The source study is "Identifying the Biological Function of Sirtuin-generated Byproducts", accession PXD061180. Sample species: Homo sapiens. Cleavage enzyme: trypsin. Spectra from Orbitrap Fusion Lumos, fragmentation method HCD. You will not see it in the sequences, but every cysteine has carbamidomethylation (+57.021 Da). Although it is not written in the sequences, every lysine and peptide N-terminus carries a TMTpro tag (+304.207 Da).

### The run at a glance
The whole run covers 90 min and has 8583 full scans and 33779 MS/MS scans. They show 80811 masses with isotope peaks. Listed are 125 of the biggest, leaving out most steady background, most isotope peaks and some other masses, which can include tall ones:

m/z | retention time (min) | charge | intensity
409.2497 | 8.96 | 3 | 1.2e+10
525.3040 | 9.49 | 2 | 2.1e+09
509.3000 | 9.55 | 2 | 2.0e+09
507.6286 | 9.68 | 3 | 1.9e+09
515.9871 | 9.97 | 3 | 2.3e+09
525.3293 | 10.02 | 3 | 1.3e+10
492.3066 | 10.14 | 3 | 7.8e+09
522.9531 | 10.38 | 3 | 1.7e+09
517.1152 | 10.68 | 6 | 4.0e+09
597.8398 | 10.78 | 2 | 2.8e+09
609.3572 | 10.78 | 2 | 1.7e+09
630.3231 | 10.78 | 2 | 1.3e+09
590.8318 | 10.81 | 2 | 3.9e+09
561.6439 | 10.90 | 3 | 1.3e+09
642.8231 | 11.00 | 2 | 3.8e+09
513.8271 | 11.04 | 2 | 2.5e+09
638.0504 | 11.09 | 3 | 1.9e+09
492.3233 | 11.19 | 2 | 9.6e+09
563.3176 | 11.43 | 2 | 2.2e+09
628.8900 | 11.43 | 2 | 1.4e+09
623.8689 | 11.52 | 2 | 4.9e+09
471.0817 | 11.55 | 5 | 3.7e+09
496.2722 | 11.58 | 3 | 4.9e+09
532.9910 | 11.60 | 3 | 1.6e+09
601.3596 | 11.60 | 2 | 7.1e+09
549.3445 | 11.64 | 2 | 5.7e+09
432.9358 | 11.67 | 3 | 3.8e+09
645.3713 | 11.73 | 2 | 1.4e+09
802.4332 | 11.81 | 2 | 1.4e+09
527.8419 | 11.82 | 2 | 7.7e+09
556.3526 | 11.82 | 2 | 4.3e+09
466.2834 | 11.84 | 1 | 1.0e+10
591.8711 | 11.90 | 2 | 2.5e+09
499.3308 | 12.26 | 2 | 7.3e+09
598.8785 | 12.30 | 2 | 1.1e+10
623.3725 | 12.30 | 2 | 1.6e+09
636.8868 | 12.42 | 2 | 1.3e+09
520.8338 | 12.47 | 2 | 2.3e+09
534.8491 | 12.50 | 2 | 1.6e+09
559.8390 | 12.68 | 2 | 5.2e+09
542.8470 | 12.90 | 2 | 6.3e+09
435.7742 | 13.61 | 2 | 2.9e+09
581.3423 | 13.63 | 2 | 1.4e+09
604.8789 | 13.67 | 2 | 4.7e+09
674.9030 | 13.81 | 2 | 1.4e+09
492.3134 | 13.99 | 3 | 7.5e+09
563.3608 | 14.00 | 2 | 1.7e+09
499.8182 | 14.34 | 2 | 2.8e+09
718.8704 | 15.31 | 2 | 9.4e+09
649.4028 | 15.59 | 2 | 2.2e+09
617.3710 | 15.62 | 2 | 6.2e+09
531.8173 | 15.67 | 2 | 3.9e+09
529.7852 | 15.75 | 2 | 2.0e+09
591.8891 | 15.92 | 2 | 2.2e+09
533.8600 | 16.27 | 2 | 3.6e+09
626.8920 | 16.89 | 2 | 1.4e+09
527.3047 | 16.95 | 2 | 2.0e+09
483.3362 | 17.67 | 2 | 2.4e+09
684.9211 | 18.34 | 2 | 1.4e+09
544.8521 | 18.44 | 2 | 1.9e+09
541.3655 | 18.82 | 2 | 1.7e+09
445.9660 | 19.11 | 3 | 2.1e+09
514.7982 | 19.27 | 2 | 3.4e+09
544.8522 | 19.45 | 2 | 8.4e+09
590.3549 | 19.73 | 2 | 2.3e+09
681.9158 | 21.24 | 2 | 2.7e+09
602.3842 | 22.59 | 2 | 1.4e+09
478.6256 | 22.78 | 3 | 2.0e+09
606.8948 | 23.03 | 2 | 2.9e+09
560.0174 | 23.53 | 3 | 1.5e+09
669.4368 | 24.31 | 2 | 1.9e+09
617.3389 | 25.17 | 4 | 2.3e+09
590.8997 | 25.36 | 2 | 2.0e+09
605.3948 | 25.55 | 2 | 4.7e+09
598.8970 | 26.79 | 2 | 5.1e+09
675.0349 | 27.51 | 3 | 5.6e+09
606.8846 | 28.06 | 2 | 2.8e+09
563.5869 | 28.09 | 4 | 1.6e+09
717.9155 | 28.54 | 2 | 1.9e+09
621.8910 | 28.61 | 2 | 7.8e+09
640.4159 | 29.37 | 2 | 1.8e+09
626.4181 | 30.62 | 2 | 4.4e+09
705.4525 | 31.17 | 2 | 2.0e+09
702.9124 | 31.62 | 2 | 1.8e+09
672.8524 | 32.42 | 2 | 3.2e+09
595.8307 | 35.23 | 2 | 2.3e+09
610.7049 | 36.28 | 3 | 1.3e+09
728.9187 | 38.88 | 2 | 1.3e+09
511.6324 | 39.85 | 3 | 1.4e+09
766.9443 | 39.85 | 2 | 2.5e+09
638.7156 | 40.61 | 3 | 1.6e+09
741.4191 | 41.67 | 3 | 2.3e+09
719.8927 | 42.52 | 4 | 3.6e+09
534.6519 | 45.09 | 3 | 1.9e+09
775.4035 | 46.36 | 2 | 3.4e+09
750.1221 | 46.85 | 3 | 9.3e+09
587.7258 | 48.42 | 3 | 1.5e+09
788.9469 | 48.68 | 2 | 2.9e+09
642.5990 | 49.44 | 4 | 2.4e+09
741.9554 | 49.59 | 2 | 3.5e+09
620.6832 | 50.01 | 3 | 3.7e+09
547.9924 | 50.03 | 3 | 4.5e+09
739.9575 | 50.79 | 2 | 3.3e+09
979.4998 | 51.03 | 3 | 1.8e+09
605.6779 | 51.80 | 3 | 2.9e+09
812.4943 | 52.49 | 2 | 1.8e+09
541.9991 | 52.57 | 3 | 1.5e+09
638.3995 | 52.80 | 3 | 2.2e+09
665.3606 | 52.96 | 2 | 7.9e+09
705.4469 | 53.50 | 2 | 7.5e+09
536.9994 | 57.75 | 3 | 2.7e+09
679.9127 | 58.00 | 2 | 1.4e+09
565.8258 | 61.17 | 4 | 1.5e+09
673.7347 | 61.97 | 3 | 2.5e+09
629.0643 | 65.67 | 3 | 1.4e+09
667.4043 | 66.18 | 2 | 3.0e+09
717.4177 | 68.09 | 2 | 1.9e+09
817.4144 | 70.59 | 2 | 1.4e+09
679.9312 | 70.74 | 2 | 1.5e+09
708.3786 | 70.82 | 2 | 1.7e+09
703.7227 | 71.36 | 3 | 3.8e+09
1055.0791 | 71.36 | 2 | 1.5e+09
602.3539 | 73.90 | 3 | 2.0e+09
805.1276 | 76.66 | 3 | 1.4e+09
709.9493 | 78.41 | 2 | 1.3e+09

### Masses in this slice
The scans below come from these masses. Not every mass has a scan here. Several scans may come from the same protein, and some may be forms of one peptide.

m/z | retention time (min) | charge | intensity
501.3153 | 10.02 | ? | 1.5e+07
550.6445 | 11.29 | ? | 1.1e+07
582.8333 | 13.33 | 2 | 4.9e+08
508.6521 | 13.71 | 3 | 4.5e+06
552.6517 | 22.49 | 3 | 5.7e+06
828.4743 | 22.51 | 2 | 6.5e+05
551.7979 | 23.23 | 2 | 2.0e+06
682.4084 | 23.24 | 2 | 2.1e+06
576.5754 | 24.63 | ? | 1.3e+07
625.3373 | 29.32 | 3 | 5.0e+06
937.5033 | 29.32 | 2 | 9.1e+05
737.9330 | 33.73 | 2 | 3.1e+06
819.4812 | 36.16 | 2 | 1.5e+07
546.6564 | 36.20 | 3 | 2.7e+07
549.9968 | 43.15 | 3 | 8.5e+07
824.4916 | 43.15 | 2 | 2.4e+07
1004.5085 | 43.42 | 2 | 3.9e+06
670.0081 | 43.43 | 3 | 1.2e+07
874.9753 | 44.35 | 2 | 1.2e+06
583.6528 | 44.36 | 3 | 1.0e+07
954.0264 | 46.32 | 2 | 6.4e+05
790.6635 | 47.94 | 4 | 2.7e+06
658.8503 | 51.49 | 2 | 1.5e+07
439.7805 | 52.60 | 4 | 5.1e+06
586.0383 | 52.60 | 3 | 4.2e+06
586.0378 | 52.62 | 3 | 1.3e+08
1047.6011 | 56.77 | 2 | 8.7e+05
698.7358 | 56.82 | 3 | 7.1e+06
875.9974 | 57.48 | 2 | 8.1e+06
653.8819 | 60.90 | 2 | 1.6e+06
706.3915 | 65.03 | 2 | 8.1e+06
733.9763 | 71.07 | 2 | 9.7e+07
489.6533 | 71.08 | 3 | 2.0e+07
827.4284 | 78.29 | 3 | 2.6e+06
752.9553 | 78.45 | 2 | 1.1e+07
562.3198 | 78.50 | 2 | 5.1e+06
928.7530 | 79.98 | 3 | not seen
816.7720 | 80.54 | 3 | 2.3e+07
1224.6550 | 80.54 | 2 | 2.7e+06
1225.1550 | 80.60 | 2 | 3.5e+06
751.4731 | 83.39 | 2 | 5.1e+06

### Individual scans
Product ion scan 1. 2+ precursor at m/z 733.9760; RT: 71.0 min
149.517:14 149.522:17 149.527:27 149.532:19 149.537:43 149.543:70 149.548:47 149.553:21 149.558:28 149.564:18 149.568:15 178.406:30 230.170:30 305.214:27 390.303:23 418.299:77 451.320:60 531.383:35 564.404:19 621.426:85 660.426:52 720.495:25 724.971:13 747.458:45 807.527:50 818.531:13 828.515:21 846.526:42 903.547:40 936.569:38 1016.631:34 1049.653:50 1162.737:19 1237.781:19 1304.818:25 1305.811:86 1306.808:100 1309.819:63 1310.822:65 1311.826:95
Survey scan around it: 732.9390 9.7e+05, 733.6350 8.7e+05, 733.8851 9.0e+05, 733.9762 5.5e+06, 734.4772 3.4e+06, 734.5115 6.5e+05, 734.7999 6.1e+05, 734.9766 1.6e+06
Rank 1: LLESVGLK (very strong, 99%)
Peak identities: intact tag (305.21), a1 (390.30), b1 (418.30), y1 (451.32), b2 (531.38), y2 (564.40), y3 (621.43), b3 (660.43), y4 (720.50), parent-H2O^2+ (724.97), b4 (747.46), y5 (807.53), a5 (818.53), b5-H2O (828.52), b5 (846.53), b6 (903.55), y6 (936.57), b7 (1016.63), y7 (1049.65)

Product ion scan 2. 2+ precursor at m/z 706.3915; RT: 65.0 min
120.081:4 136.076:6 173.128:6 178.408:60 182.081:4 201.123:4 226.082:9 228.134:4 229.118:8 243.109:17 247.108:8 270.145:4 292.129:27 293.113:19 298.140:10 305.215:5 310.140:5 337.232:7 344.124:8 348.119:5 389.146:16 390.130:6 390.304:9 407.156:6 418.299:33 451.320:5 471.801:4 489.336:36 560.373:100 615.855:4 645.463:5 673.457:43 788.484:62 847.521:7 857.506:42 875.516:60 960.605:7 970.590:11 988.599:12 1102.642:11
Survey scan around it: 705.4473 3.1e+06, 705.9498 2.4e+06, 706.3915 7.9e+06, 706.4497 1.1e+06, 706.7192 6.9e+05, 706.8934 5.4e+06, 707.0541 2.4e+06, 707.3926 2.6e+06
Rank 1: IAAIDSLNQY (very strong, 99%)
Peak identities: immonium Y (136.08), SL-CO internal (173.13), y1 (182.08), SL internal (201.12), LN internal (228.13), ID internal (229.12), NQ internal (243.11), y2-H2O (292.13), y2-NH3 (293.11), intact tag (305.22), y2 (310.14), a1 (390.30), y3-NH3 (407.16), b1 (418.30), b2 (489.34), b3 (560.37), a4 (645.46), b4 (673.46), b5 (788.48), a6 (847.52), b6-H2O (857.51), b6 (875.52), a7 (960.61), b7-H2O (970.59), b7 (988.60), b8 (1102.64)

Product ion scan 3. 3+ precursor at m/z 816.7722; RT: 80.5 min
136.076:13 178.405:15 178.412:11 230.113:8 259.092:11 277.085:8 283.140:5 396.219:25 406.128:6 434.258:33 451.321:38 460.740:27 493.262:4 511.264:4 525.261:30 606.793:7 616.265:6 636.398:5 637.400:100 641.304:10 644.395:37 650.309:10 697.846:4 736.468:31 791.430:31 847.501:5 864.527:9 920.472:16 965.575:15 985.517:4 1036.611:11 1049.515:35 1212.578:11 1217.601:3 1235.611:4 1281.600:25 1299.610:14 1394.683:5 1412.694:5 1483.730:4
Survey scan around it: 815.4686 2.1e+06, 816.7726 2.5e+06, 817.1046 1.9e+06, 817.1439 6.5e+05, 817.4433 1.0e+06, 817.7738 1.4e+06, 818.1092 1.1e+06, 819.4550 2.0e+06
Rank 1: EPLM[Oxidation]EEYSIATQVWK (very strong, 99%)
Peak identities: immonium Y (136.08), TQ internal (230.11), EE internal (259.09), M[Oxidation]E internal (277.09), M[Oxidation]EE internal (406.13), b1 (434.26), y1 (451.32), PLM[Oxidation]EE internal (616.27), y2 (637.40), b3 (644.40), y3 (736.47), b4 (791.43), y4-NH3 (847.50), y4 (864.53), b5 (920.47), y5 (965.58), b6-CH4SO (985.52), y6 (1036.61), b6 (1049.52), b7 (1212.58), b8-CH4SO (1235.61), b8-H2O (1281.60), b8 (1299.61), b9-H2O (1394.68), b9 (1412.69), b10 (1483.73)

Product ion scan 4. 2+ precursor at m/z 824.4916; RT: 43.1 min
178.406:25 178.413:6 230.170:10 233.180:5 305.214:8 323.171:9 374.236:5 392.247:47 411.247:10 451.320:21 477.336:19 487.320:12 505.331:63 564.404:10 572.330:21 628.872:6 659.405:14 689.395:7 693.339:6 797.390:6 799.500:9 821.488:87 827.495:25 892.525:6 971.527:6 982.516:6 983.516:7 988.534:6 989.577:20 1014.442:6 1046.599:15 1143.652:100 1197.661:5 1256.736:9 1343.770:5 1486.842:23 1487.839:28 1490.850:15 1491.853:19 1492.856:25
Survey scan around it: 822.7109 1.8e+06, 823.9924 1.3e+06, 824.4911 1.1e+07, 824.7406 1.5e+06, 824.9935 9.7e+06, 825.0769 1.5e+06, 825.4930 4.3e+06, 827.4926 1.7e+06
Rank 1: SLPGPAPCLK (very strong, 99%)
Peak identities: intact tag (305.21), PGPA internal (323.17), b1 (392.25), y1 (451.32), a2 (477.34), b2-H2O (487.32), b2 (505.33), y2 (564.40), y8^2+ (572.33), y9^2+ (628.87), b4 (659.41), a6 (799.50), y4 (821.49), b6 (827.50), y5 (892.53), y6 (989.58), y7 (1046.60), y8 (1143.65), b9 (1197.66), y9 (1256.74)

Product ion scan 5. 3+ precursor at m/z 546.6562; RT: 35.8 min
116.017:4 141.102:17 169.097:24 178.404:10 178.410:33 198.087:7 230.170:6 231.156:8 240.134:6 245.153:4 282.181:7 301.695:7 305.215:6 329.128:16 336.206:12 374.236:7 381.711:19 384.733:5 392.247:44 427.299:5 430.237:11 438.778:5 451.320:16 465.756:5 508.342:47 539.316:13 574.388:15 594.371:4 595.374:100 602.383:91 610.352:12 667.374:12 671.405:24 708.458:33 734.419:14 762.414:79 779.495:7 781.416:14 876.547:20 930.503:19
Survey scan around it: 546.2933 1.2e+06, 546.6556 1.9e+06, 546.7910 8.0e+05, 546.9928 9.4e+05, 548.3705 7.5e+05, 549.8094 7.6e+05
Rank 1: SPICPALSGK (very strong, 99%)
Peak identities: PA-CO internal (141.10), PA internal (169.10), PAL internal (282.18), intact tag (305.22), CPA internal (329.13), b1 (392.25), y6^2+ (438.78), y1 (451.32), y2 (508.34), a3 (574.39), y3 (595.37), b3 (602.38), y4 (708.46), a4 (734.42), b4 (762.41), y5 (779.50), y6 (876.55), b6 (930.50)

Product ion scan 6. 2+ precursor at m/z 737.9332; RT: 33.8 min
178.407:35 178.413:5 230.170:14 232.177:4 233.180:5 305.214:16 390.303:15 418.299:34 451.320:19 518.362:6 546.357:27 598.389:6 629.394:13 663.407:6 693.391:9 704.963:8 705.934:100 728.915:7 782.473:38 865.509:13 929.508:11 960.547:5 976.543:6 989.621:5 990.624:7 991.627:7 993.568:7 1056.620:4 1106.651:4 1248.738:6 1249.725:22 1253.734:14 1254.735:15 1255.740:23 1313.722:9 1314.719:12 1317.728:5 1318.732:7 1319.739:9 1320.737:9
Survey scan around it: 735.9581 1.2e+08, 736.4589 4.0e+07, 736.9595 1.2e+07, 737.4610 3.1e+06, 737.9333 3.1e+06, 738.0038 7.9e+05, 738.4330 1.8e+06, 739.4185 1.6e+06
Rank 1: LQM[Oxidation]PSFK (very strong, 99%)
Peak identities: intact tag (305.21), a1 (390.30), b1 (418.30), y1 (451.32), a2 (518.36), b2 (546.36), y2 (598.39), b3-CH4SO (629.39), b3 (693.39), parent-CH4SO^2+ (705.93), y4 (782.47), y5-CH4SO (865.51), y5 (929.51), b6-CH4SO (960.55), y6-CH4SO (993.57)

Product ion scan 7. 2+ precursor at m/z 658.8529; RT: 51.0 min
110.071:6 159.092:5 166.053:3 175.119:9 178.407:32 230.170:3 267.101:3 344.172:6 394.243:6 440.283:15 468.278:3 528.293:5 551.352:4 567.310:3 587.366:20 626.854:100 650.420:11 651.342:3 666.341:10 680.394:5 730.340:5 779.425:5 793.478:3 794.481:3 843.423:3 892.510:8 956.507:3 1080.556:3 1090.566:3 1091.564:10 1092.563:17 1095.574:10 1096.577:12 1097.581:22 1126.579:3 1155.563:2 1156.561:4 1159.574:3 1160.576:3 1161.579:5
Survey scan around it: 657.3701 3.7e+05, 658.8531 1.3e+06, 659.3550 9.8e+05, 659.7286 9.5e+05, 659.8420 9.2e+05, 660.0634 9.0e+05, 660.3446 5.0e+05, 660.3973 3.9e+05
Rank 1: YM[Oxidation]DLLWR (very strong, 99%)
Peak identities: immonium W (159.09), y1 (175.12), y2-NH3 (344.17), a1 (440.28), b1 (468.28), y4 (587.37), parent-CH4SO^2+ (626.85), b3-CH4SO (666.34), b3 (730.34), b4-CH4SO (779.43), b4 (843.42), b5-CH4SO (892.51), b5 (956.51)

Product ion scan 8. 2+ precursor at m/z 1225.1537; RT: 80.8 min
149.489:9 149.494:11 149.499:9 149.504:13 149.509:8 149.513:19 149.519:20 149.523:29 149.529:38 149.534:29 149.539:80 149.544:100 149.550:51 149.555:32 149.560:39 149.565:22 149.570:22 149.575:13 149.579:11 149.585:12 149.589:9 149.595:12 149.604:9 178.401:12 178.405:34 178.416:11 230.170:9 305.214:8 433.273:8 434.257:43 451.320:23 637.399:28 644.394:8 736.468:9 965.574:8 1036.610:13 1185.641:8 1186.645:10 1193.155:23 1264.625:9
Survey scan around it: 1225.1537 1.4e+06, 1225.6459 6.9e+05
Rank 1: EPLM[Oxidation]EEYSIATQVWK picked at isotope +1 (very strong, 99%)
Peak identities: intact tag (305.21), b1 (434.26), y1 (451.32), y2 (637.40), b3 (644.39), y3 (736.47), y5 (965.57), y6 (1036.61)

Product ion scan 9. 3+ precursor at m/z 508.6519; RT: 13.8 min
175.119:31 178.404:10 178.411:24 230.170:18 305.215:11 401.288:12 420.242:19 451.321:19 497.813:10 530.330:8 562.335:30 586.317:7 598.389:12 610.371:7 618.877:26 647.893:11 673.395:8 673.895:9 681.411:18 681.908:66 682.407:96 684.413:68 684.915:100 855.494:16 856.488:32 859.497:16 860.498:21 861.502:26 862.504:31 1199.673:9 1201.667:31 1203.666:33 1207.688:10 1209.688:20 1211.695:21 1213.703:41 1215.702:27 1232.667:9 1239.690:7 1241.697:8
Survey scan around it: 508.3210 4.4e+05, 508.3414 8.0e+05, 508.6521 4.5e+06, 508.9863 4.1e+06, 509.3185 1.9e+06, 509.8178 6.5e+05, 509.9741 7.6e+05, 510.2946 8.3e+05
Rank 1: KQEELLR (strong, 90%)
Peak identities: y1 (175.12), intact tag (305.22), y3 (401.29), b3^2+ (497.81), y4 (530.33), b4^2+ (562.34), b5^2+ (618.88)

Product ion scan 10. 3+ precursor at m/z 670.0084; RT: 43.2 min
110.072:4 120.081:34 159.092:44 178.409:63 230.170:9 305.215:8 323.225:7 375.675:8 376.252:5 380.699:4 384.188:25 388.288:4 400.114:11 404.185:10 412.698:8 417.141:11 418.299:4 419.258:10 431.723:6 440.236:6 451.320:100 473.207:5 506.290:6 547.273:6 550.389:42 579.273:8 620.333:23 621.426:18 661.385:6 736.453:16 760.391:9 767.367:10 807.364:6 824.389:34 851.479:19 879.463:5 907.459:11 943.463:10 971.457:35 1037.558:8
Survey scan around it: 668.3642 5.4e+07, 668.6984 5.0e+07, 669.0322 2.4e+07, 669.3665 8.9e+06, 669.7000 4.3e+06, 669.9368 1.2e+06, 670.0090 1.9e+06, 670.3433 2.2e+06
Rank 1: NSNM[Oxidation]GFWDDAVK (very strong, 99%)
Peak identities: immonium F (120.08), immonium W (159.09), intact tag (305.22), WDD internal (417.14), b1 (419.26), y1 (451.32), b2 (506.29), y2 (550.39), b3 (620.33), y3 (621.43), y4 (736.45), b5-CH4SO (760.39), b4 (767.37), b5-NH3 (807.36), b5 (824.39), y5 (851.48), b6-CH4SO (907.46), a6 (943.46), b6 (971.46), y6 (1037.56)

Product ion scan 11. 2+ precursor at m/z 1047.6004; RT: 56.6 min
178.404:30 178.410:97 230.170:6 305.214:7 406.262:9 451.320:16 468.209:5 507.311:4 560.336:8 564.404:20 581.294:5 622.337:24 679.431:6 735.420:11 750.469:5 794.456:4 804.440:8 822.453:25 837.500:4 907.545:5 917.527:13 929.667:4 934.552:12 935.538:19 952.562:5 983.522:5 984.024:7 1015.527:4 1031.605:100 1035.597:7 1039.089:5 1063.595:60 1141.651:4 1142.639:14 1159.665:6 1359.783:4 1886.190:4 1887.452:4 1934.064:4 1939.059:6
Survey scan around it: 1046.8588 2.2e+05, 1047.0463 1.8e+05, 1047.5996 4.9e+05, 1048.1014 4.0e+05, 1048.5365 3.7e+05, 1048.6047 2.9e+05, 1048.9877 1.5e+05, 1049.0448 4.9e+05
Rank 1: TTDLSIQPPSADLK (very strong, 99%)
Peak identities: intact tag (305.21), b1 (406.26), y1 (451.32), PPSAD internal (468.21), b2 (507.31), y2 (564.40), PPSADL internal (581.29), b3 (622.34), y3 (679.43), b4 (735.42), y4 (750.47), y12^2+ (794.46), b5-H2O (804.44), b5 (822.45), y5 (837.50), a6 (907.55), b6-H2O (917.53), y6 (934.55), b6 (935.54), y7 (1031.61), a7 (1035.60), parent-NH3^2+ (1039.09), b7 (1063.60), y8-H2O (1141.65), b8-H2O (1142.64), y8 (1159.67), y10 (1359.78)

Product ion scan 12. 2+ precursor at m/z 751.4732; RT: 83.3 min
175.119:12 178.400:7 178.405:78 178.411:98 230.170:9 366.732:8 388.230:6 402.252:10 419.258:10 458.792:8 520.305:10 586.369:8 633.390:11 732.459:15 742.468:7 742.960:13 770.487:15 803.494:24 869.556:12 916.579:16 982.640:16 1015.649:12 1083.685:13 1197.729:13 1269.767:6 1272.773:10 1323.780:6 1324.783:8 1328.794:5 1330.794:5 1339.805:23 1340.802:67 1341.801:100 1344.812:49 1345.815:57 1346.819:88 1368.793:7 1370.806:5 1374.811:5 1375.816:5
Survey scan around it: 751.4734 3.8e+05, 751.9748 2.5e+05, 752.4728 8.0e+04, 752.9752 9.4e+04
Rank 1: NTLVAIVVGVGR (very strong, 99%)
Peak identities: y1 (175.12), y4 (388.23), b1 (419.26), b2 (520.31), y6 (586.37), b3 (633.39), b4 (732.46), parent-H2O^2+ (742.47), parent-NH3^2+ (742.96), y8 (770.49), b5 (803.49), y9 (869.56), b6 (916.58), y10 (982.64), b7 (1015.65), y11 (1083.69)

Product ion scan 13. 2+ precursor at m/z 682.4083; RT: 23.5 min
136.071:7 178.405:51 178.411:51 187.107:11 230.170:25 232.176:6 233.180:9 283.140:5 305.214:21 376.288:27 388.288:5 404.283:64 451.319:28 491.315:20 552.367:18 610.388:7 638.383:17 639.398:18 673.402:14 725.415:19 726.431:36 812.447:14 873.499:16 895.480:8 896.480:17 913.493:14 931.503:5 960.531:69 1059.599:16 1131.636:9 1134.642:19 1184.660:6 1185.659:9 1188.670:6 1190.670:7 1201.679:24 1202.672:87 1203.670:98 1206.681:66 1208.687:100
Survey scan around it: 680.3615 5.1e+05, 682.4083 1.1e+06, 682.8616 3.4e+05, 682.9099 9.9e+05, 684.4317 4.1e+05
Rank 1: VSFSSTK (very strong, 99%)
Peak identities: intact tag (305.21), a1 (376.29), b1 (404.28), y1 (451.32), b2 (491.32), y2 (552.37), a3 (610.39), b3 (638.38), y3 (639.40), parent-H2O^2+ (673.40), b4 (725.42), y4 (726.43), b5 (812.45), y5 (873.50), b6-H2O (895.48), b6 (913.49), y6 (960.53)

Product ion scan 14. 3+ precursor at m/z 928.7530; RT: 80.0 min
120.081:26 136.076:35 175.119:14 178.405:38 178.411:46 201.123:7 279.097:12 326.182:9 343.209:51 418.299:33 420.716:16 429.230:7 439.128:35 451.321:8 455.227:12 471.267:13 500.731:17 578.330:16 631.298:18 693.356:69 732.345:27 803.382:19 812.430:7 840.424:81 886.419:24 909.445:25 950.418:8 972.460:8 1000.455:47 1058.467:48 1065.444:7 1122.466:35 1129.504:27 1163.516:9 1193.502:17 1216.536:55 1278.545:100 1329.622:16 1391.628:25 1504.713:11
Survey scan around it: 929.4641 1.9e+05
Rank 1: ICDFCYDLLSAGDM[Oxidation]ATCQPAR (very strong, 99%)
Peak identities: immonium F (120.08), immonium Y (136.08), y1 (175.12), LS internal (201.12), YD internal (279.10), y3-NH3 (326.18), y3 (343.21), b1 (418.30), CYD internal (439.13), y4 (471.27), b2 (578.33), y5 (631.30), b3 (693.36), y6 (732.35), y7 (803.38), a4 (812.43), b4 (840.42), y8-CH4SO (886.42), y8 (950.42), a5 (972.46), b5 (1000.46), y10-CH4SO (1058.47), y9 (1065.44), y10 (1122.47), y11-CH4SO (1129.50), b6 (1163.52), y11 (1193.50), y12-CH4SO (1216.54), b7 (1278.55), y13-CH4SO (1329.62), b8 (1391.63), b9 (1504.71)

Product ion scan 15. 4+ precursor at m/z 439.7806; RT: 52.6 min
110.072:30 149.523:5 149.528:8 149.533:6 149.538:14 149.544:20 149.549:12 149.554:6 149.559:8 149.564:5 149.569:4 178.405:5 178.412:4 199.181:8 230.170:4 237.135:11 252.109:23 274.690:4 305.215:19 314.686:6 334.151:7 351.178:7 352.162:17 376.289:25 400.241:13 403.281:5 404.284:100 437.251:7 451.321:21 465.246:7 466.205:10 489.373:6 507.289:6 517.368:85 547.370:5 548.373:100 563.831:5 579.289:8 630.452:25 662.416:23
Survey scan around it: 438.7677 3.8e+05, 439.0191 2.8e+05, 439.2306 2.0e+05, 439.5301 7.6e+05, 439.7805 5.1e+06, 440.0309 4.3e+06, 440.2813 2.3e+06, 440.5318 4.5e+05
Rank 1: VLLIDVHNPK (very strong, 99%)
Peak identities: immonium H (110.07), VH internal (237.14), HN internal (252.11), y2^2+ (274.69), intact tag (305.22), VHN internal (351.18), DVH internal (352.16), a1 (376.29), y4^2+ (400.24), b1 (404.28), y1 (451.32), IDVH internal (465.25), DVHN internal (466.21), a2 (489.37), y6^2+ (507.29), b2 (517.37), y2 (548.37), y7^2+ (563.83), b3 (630.45), y3 (662.42)

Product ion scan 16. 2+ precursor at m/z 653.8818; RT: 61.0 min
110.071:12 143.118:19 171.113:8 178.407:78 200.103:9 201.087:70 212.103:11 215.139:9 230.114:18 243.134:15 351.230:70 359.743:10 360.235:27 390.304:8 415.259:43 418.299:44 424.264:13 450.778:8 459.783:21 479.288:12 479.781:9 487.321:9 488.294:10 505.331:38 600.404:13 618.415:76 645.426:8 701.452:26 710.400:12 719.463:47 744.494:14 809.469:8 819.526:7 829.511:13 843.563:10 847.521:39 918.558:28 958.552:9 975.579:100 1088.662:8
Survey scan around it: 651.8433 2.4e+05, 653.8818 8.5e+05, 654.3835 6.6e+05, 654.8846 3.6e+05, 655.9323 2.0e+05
Rank 1: ISLTQAGLEA (very strong, 99%)
Peak identities: GL-CO internal (143.12), GL internal (171.11), QA internal (200.10), y2-H2O (201.09), TQ-H2O internal (212.10), LT internal (215.14), TQ internal (230.11), LE internal (243.13), a1 (390.30), b1 (418.30), b2-H2O (487.32), b2 (505.33), b3-H2O (600.40), b3 (618.42), b4-H2O (701.45), b4 (719.46), a5 (819.53), b5-H2O (829.51), b5 (847.52), b6 (918.56), b7-NH3 (958.55), b7 (975.58), b8 (1088.66)

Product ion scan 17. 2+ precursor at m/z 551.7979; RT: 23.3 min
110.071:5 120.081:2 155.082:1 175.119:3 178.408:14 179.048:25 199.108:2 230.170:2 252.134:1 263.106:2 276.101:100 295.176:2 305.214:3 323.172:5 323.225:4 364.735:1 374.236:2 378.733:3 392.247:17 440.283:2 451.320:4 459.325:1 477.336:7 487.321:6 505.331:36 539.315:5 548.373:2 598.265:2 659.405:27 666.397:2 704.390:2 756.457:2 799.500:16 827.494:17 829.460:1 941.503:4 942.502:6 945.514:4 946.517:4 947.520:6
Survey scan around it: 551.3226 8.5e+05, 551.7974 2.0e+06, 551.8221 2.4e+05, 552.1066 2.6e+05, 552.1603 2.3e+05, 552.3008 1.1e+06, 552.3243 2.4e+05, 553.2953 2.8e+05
Compared with scan 4, the neutral mass is about 545.39 Da lighter. Recurring here: scan 4's b1, b2, b4 and b6. Moved by the same mass: that scan's y4 to 276.10 (y2 here), y8 to 598.27 (y6 here).
Rank 1: SLPGPAPC (very strong, 99%)
Peak identities: PG internal (155.08), y1 (179.05), PGP internal (252.13), y2 (276.10), intact tag (305.21), PGPA internal (323.17), b1 (392.25), a2 (477.34), b2-H2O (487.32), b2 (505.33), y6 (598.27), b4 (659.41), b5 (756.46), a6 (799.50), b6 (827.49)

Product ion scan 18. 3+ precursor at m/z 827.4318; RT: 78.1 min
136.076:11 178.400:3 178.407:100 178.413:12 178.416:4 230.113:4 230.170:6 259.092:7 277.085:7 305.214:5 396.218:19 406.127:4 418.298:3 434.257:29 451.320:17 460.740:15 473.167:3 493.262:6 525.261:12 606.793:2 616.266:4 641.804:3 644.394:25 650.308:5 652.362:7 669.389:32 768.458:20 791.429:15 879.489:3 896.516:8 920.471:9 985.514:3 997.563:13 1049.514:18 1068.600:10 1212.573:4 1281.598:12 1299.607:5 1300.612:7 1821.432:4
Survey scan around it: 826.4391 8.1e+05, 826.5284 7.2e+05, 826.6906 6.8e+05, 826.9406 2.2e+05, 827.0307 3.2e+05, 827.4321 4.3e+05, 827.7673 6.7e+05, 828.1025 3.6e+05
Compared with scan 3, the neutral mass is about 31.98 Da heavier. Recurring here: scan 3's b1, b3, b4, b5, b6, b7, b8 and y1. Shifted by that mass: scan 3's y2 to 669.39, y3 to 768.46, y4 to 896.52, y5 to 997.56, y6 to 1068.60.
Rank 1: EPLM[Oxidation]EEYSIATQVW[Dioxidation]K (strong, 90%)
Peak identities: immonium Y (136.08), TQ internal (230.11), EE internal (259.09), M[Oxidation]E internal (277.09), intact tag (305.21), M[Oxidation]EE internal (406.13), b1 (434.26), y1 (451.32), PLM[Oxidation]EE internal (616.27), b3 (644.39), y2-NH3 (652.36), y2 (669.39), y3 (768.46), b4 (791.43), y4-NH3 (879.49), y4 (896.52), b5 (920.47), b6-CH4SO (985.51), y5 (997.56), b6 (1049.51), y6 (1068.60), b7 (1212.57), b8-H2O (1281.60), b8 (1299.61), b8 13C (1300.61)

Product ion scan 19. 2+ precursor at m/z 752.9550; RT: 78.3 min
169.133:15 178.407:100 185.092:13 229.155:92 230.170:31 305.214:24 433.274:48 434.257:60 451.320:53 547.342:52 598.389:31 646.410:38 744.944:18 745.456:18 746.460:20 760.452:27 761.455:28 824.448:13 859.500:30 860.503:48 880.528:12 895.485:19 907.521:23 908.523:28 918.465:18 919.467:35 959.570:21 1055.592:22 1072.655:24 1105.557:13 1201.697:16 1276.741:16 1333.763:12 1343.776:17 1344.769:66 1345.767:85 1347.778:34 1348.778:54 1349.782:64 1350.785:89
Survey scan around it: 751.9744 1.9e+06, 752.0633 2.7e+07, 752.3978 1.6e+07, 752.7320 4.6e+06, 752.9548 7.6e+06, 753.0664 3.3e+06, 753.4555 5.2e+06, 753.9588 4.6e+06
Rank 1: ELVNFFK (very strong, 99%)
Peak identities: intact tag (305.21), b1 (434.26), y1 (451.32), b2 (547.34), y2 (598.39), b3 (646.41), y3 (745.46), b4 (760.45), y4 (859.50), b5 (907.52)

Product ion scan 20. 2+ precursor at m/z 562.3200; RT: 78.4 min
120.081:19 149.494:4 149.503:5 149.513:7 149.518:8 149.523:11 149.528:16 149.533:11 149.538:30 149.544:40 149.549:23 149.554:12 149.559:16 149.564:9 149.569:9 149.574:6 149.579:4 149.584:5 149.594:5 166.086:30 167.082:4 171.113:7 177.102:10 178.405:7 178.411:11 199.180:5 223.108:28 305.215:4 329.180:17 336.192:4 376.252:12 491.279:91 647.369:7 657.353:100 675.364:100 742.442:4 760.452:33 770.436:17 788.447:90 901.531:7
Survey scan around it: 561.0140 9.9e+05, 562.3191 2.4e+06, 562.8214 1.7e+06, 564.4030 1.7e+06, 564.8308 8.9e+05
Rank 1: ADPSLLGF (very strong, 99%)
Peak identities: immonium F (120.08), y1 (166.09), LG internal (171.11), y2 (223.11), intact tag (305.22), y3 (336.19), b1 (376.25), b2 (491.28), a4 (647.37), b4-H2O (657.35), b4 (675.36), a5 (760.45), b5-H2O (770.44), b5 (788.45), b6 (901.53)

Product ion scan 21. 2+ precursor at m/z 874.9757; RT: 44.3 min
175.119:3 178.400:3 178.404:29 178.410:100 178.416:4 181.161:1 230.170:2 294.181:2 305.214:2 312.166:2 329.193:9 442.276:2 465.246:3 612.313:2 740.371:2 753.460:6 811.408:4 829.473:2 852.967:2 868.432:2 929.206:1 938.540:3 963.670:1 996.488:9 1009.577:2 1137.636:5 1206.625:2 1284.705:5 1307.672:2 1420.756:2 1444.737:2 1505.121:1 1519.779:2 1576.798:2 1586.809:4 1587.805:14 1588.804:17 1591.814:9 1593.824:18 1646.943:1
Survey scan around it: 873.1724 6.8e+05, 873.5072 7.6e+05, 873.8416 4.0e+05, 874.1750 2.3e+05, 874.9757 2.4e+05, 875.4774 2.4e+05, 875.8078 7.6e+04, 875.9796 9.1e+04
Rank 1: CFGAAGQPLTIPGR (very strong, 99%)
Peak identities: y1 (175.12), intact tag (305.21), y3-NH3 (312.17), y3 (329.19), y4 (442.28), b1 (465.25), b2 (612.31), b4 (740.37), y7 (753.46), b5 (811.41), b6 (868.43), y9 (938.54), b7 (996.49), y10 (1009.58), y12 (1137.64), b9 (1206.63), y13 (1284.71), b10 (1307.67), b11 (1420.76)

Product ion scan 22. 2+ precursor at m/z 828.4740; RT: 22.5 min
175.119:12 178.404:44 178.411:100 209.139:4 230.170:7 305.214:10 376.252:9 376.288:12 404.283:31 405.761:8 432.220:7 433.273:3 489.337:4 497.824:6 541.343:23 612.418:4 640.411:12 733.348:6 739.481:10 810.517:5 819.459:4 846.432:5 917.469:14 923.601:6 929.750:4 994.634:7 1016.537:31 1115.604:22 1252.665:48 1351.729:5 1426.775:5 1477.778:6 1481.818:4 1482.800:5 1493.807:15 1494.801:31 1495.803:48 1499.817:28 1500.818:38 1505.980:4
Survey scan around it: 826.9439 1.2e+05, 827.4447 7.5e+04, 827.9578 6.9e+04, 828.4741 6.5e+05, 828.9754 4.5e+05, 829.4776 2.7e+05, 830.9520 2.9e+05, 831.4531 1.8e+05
Rank 1: VHVVALATEQER (very strong, 99%)
Peak identities: y1 (175.12), intact tag (305.21), a1 (376.29), b1 (404.28), y3 (432.22), b7^2+ (497.82), b2 (541.34), a3 (612.42), b3 (640.41), y6 (733.35), b4 (739.48), b5 (810.52), y7 (846.43), y8 (917.47), b6 (923.60), b7 (994.63), y9 (1016.54), y10 (1115.60), y11 (1252.67), b11 (1481.82)

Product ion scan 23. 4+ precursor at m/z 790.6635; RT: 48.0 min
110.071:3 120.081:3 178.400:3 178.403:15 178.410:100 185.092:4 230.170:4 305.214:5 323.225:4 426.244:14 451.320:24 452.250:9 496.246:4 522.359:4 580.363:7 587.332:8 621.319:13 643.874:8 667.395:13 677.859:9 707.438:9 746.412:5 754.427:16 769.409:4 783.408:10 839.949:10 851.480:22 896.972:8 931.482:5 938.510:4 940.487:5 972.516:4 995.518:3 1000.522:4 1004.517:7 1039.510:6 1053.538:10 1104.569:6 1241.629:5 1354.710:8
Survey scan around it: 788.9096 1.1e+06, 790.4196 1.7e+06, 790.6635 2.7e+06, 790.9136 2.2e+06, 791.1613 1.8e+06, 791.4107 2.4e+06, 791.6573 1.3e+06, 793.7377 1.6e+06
Rank 1: M[Oxidation]PEANQLHLPNLNSQVDSPSSEK (very strong, 99%)
Peak identities: immonium H (110.07), SP internal (185.09), intact tag (305.21), y5^2+ (426.24), y1 (451.32), b1 (452.25), y2 (580.36), b8^2+ (621.32), y3 (667.40), b9^2+ (677.86), y4 (754.43), b11^2+ (783.41), b12^2+ (839.95), y5 (851.48), b13^2+ (896.97), b14-H2O^2+ (931.48), y6 (938.51), b14^2+ (940.49), b15-H2O^2+ (995.52), b15^2+ (1004.52), y7 (1053.54), b7 (1104.57), b8 (1241.63), b9 (1354.71)

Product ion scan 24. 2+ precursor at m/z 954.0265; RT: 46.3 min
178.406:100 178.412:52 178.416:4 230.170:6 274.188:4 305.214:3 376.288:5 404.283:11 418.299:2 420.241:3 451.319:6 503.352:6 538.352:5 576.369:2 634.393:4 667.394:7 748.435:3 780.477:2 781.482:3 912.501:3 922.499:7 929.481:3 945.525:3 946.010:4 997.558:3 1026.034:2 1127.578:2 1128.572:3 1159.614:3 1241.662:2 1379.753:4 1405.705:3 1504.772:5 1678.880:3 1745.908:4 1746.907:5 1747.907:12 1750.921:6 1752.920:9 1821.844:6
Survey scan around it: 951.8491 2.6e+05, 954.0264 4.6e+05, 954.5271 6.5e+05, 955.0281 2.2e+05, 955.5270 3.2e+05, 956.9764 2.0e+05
Rank 1: VVMNYSEIESK (very strong, 99%)
Peak identities: intact tag (305.21), a1 (376.29), b1 (404.28), y1 (451.32), b2 (503.35), y2 (538.35), b3 (634.39), y3 (667.39), b4 (748.44), y4 (780.48), b7 (1127.58), y7 (1159.61)

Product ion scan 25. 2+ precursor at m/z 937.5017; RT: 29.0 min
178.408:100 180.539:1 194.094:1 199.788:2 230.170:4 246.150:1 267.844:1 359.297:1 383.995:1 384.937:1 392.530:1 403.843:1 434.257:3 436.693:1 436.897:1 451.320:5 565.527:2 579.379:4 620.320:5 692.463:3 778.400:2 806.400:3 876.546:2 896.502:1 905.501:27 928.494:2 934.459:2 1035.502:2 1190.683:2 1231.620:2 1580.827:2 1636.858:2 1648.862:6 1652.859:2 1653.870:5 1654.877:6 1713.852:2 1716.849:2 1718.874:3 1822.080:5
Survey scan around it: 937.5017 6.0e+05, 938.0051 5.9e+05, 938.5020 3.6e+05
Rank 1: EGEWQTM[Oxidation]IQK (strong, 90%)
Peak identities: b1 (434.26), y1 (451.32), y2 (579.38), b3 (620.32), y3 (692.46), a4 (778.40), b4 (806.40), y5-CH4SO (876.55), parent-CH4SO^2+ (905.50), parent-H2O^2+ (928.49), b5 (934.46), b6 (1035.50), y7-CH4SO (1190.68), b8-CH4SO (1231.62)

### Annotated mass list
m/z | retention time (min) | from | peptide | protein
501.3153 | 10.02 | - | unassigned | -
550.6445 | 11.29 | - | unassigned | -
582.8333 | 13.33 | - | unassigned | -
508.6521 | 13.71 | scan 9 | KQEELLR | GIGYF2
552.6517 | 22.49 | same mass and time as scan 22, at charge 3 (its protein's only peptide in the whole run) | VHVVALATEQER | ATG101 (rests on one peptide)
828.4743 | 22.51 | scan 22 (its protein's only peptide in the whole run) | VHVVALATEQER | ATG101 (rests on one peptide)
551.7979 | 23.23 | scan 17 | SLPGPAPC | AMPD2
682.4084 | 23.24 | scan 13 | VSFSSTK | AHNAK2
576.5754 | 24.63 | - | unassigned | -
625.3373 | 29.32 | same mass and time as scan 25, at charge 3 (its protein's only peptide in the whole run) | EGEWQTM[Oxidation]IQK | RANBP9 (rests on one peptide)
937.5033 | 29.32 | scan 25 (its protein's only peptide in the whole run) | EGEWQTM[Oxidation]IQK | RANBP9 (rests on one peptide)
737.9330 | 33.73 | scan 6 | LQM[Oxidation]PSFK | AHNAK2
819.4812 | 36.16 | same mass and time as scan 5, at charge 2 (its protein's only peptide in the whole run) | SPICPALSGK | SIRT5 (rests on one peptide)
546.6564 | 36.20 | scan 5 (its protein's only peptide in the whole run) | SPICPALSGK | SIRT5 (rests on one peptide)
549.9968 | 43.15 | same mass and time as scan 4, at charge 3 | SLPGPAPCLK | AMPD2
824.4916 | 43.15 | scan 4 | SLPGPAPCLK | AMPD2
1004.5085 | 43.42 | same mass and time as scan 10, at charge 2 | NSNM[Oxidation]GFWDDAVK | GIGYF2
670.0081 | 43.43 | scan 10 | NSNM[Oxidation]GFWDDAVK | GIGYF2
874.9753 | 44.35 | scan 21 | CFGAAGQPLTIPGR | PLEKHF2
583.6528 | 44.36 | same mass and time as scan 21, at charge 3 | CFGAAGQPLTIPGR | PLEKHF2
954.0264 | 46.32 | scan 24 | VVMNYSEIESK | CLINT1
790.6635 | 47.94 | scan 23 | M[Oxidation]PEANQLHLPNLNSQVDSPSSEK | LIMCH1
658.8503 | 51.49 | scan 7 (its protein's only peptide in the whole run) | YM[Oxidation]DLLWR | NUP155 (rests on one peptide)
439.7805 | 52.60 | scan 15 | VLLIDVHNPK | FKBP10
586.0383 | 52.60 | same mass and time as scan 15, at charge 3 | VLLIDVHNPK | FKBP10
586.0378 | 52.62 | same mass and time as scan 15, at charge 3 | VLLIDVHNPK | FKBP10
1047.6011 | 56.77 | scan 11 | TTDLSIQPPSADLK | AHNAK2
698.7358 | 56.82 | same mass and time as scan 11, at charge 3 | TTDLSIQPPSADLK | AHNAK2
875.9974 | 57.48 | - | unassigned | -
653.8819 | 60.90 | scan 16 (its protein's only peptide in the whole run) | ISLTQAGLEA | PSMD5 (rests on one peptide)
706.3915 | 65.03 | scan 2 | IAAIDSLNQY | KYAT3
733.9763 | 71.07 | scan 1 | LLESVGLK | KYAT3
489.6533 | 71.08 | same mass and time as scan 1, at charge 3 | LLESVGLK | KYAT3
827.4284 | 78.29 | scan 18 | EPLM[Oxidation]EEYSIATQVW[Dioxidation]K | AMPD2
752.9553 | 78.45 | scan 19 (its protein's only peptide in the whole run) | ELVNFFK | PPP4R3B (rests on one peptide)
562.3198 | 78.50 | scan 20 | ADPSLLGF | GIGYF2
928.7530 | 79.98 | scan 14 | ICDFCYDLLSAGDM[Oxidation]ATCQPAR | PLEKHF2
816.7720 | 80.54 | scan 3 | EPLM[Oxidation]EEYSIATQVWK | AMPD2
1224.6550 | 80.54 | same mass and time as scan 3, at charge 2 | EPLM[Oxidation]EEYSIATQVWK | AMPD2
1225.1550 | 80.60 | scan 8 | EPLM[Oxidation]EEYSIATQVWK picked at isotope +1 | AMPD2
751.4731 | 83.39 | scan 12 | NTLVAIVVGVGR | FKBP10

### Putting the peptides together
- Scans 1 and 2: 2 peptides of Kynurenine--oxoglutarate transaminase 3 (KYAT3, Q6YP21). These scans cover residues 88-97 and 356-363 of its 454 residues.
- Scans 3, 4, 8, 17 and 18: 3 peptides of AMP deaminase 2 (AMPD2, Q01433). These scans cover residues 46-55 and 720-734 of its 825 residues.
- Scans 6, 11 and 13: 3 peptides of Protein AHNAK2 (AHNAK2, Q8IVF2). These scans cover residues 1414-1420, 2033-2046 and 4709-4715 of its 5795 residues.
- Scans 9, 10 and 20: 3 peptides of GRB10-interacting GYF protein 2 (GIGYF2, Q6Y7W6). These scans cover residues 835-841, 1073-1084 and 1272-1279 of its 1299 residues.
- Scans 12 and 15: 2 peptides of Peptidyl-prolyl cis-trans isomerase FKBP10 (FKBP10, Q96AY3). These scans cover residues 86-97 and 256-265 of its 582 residues.
- Scans 14 and 21: 2 peptides of Pleckstrin homology domain-containing family F member 2 (PLEKHF2, Q9H8W4). These scans cover residues 21-34 and 203-223 of its 249 residues.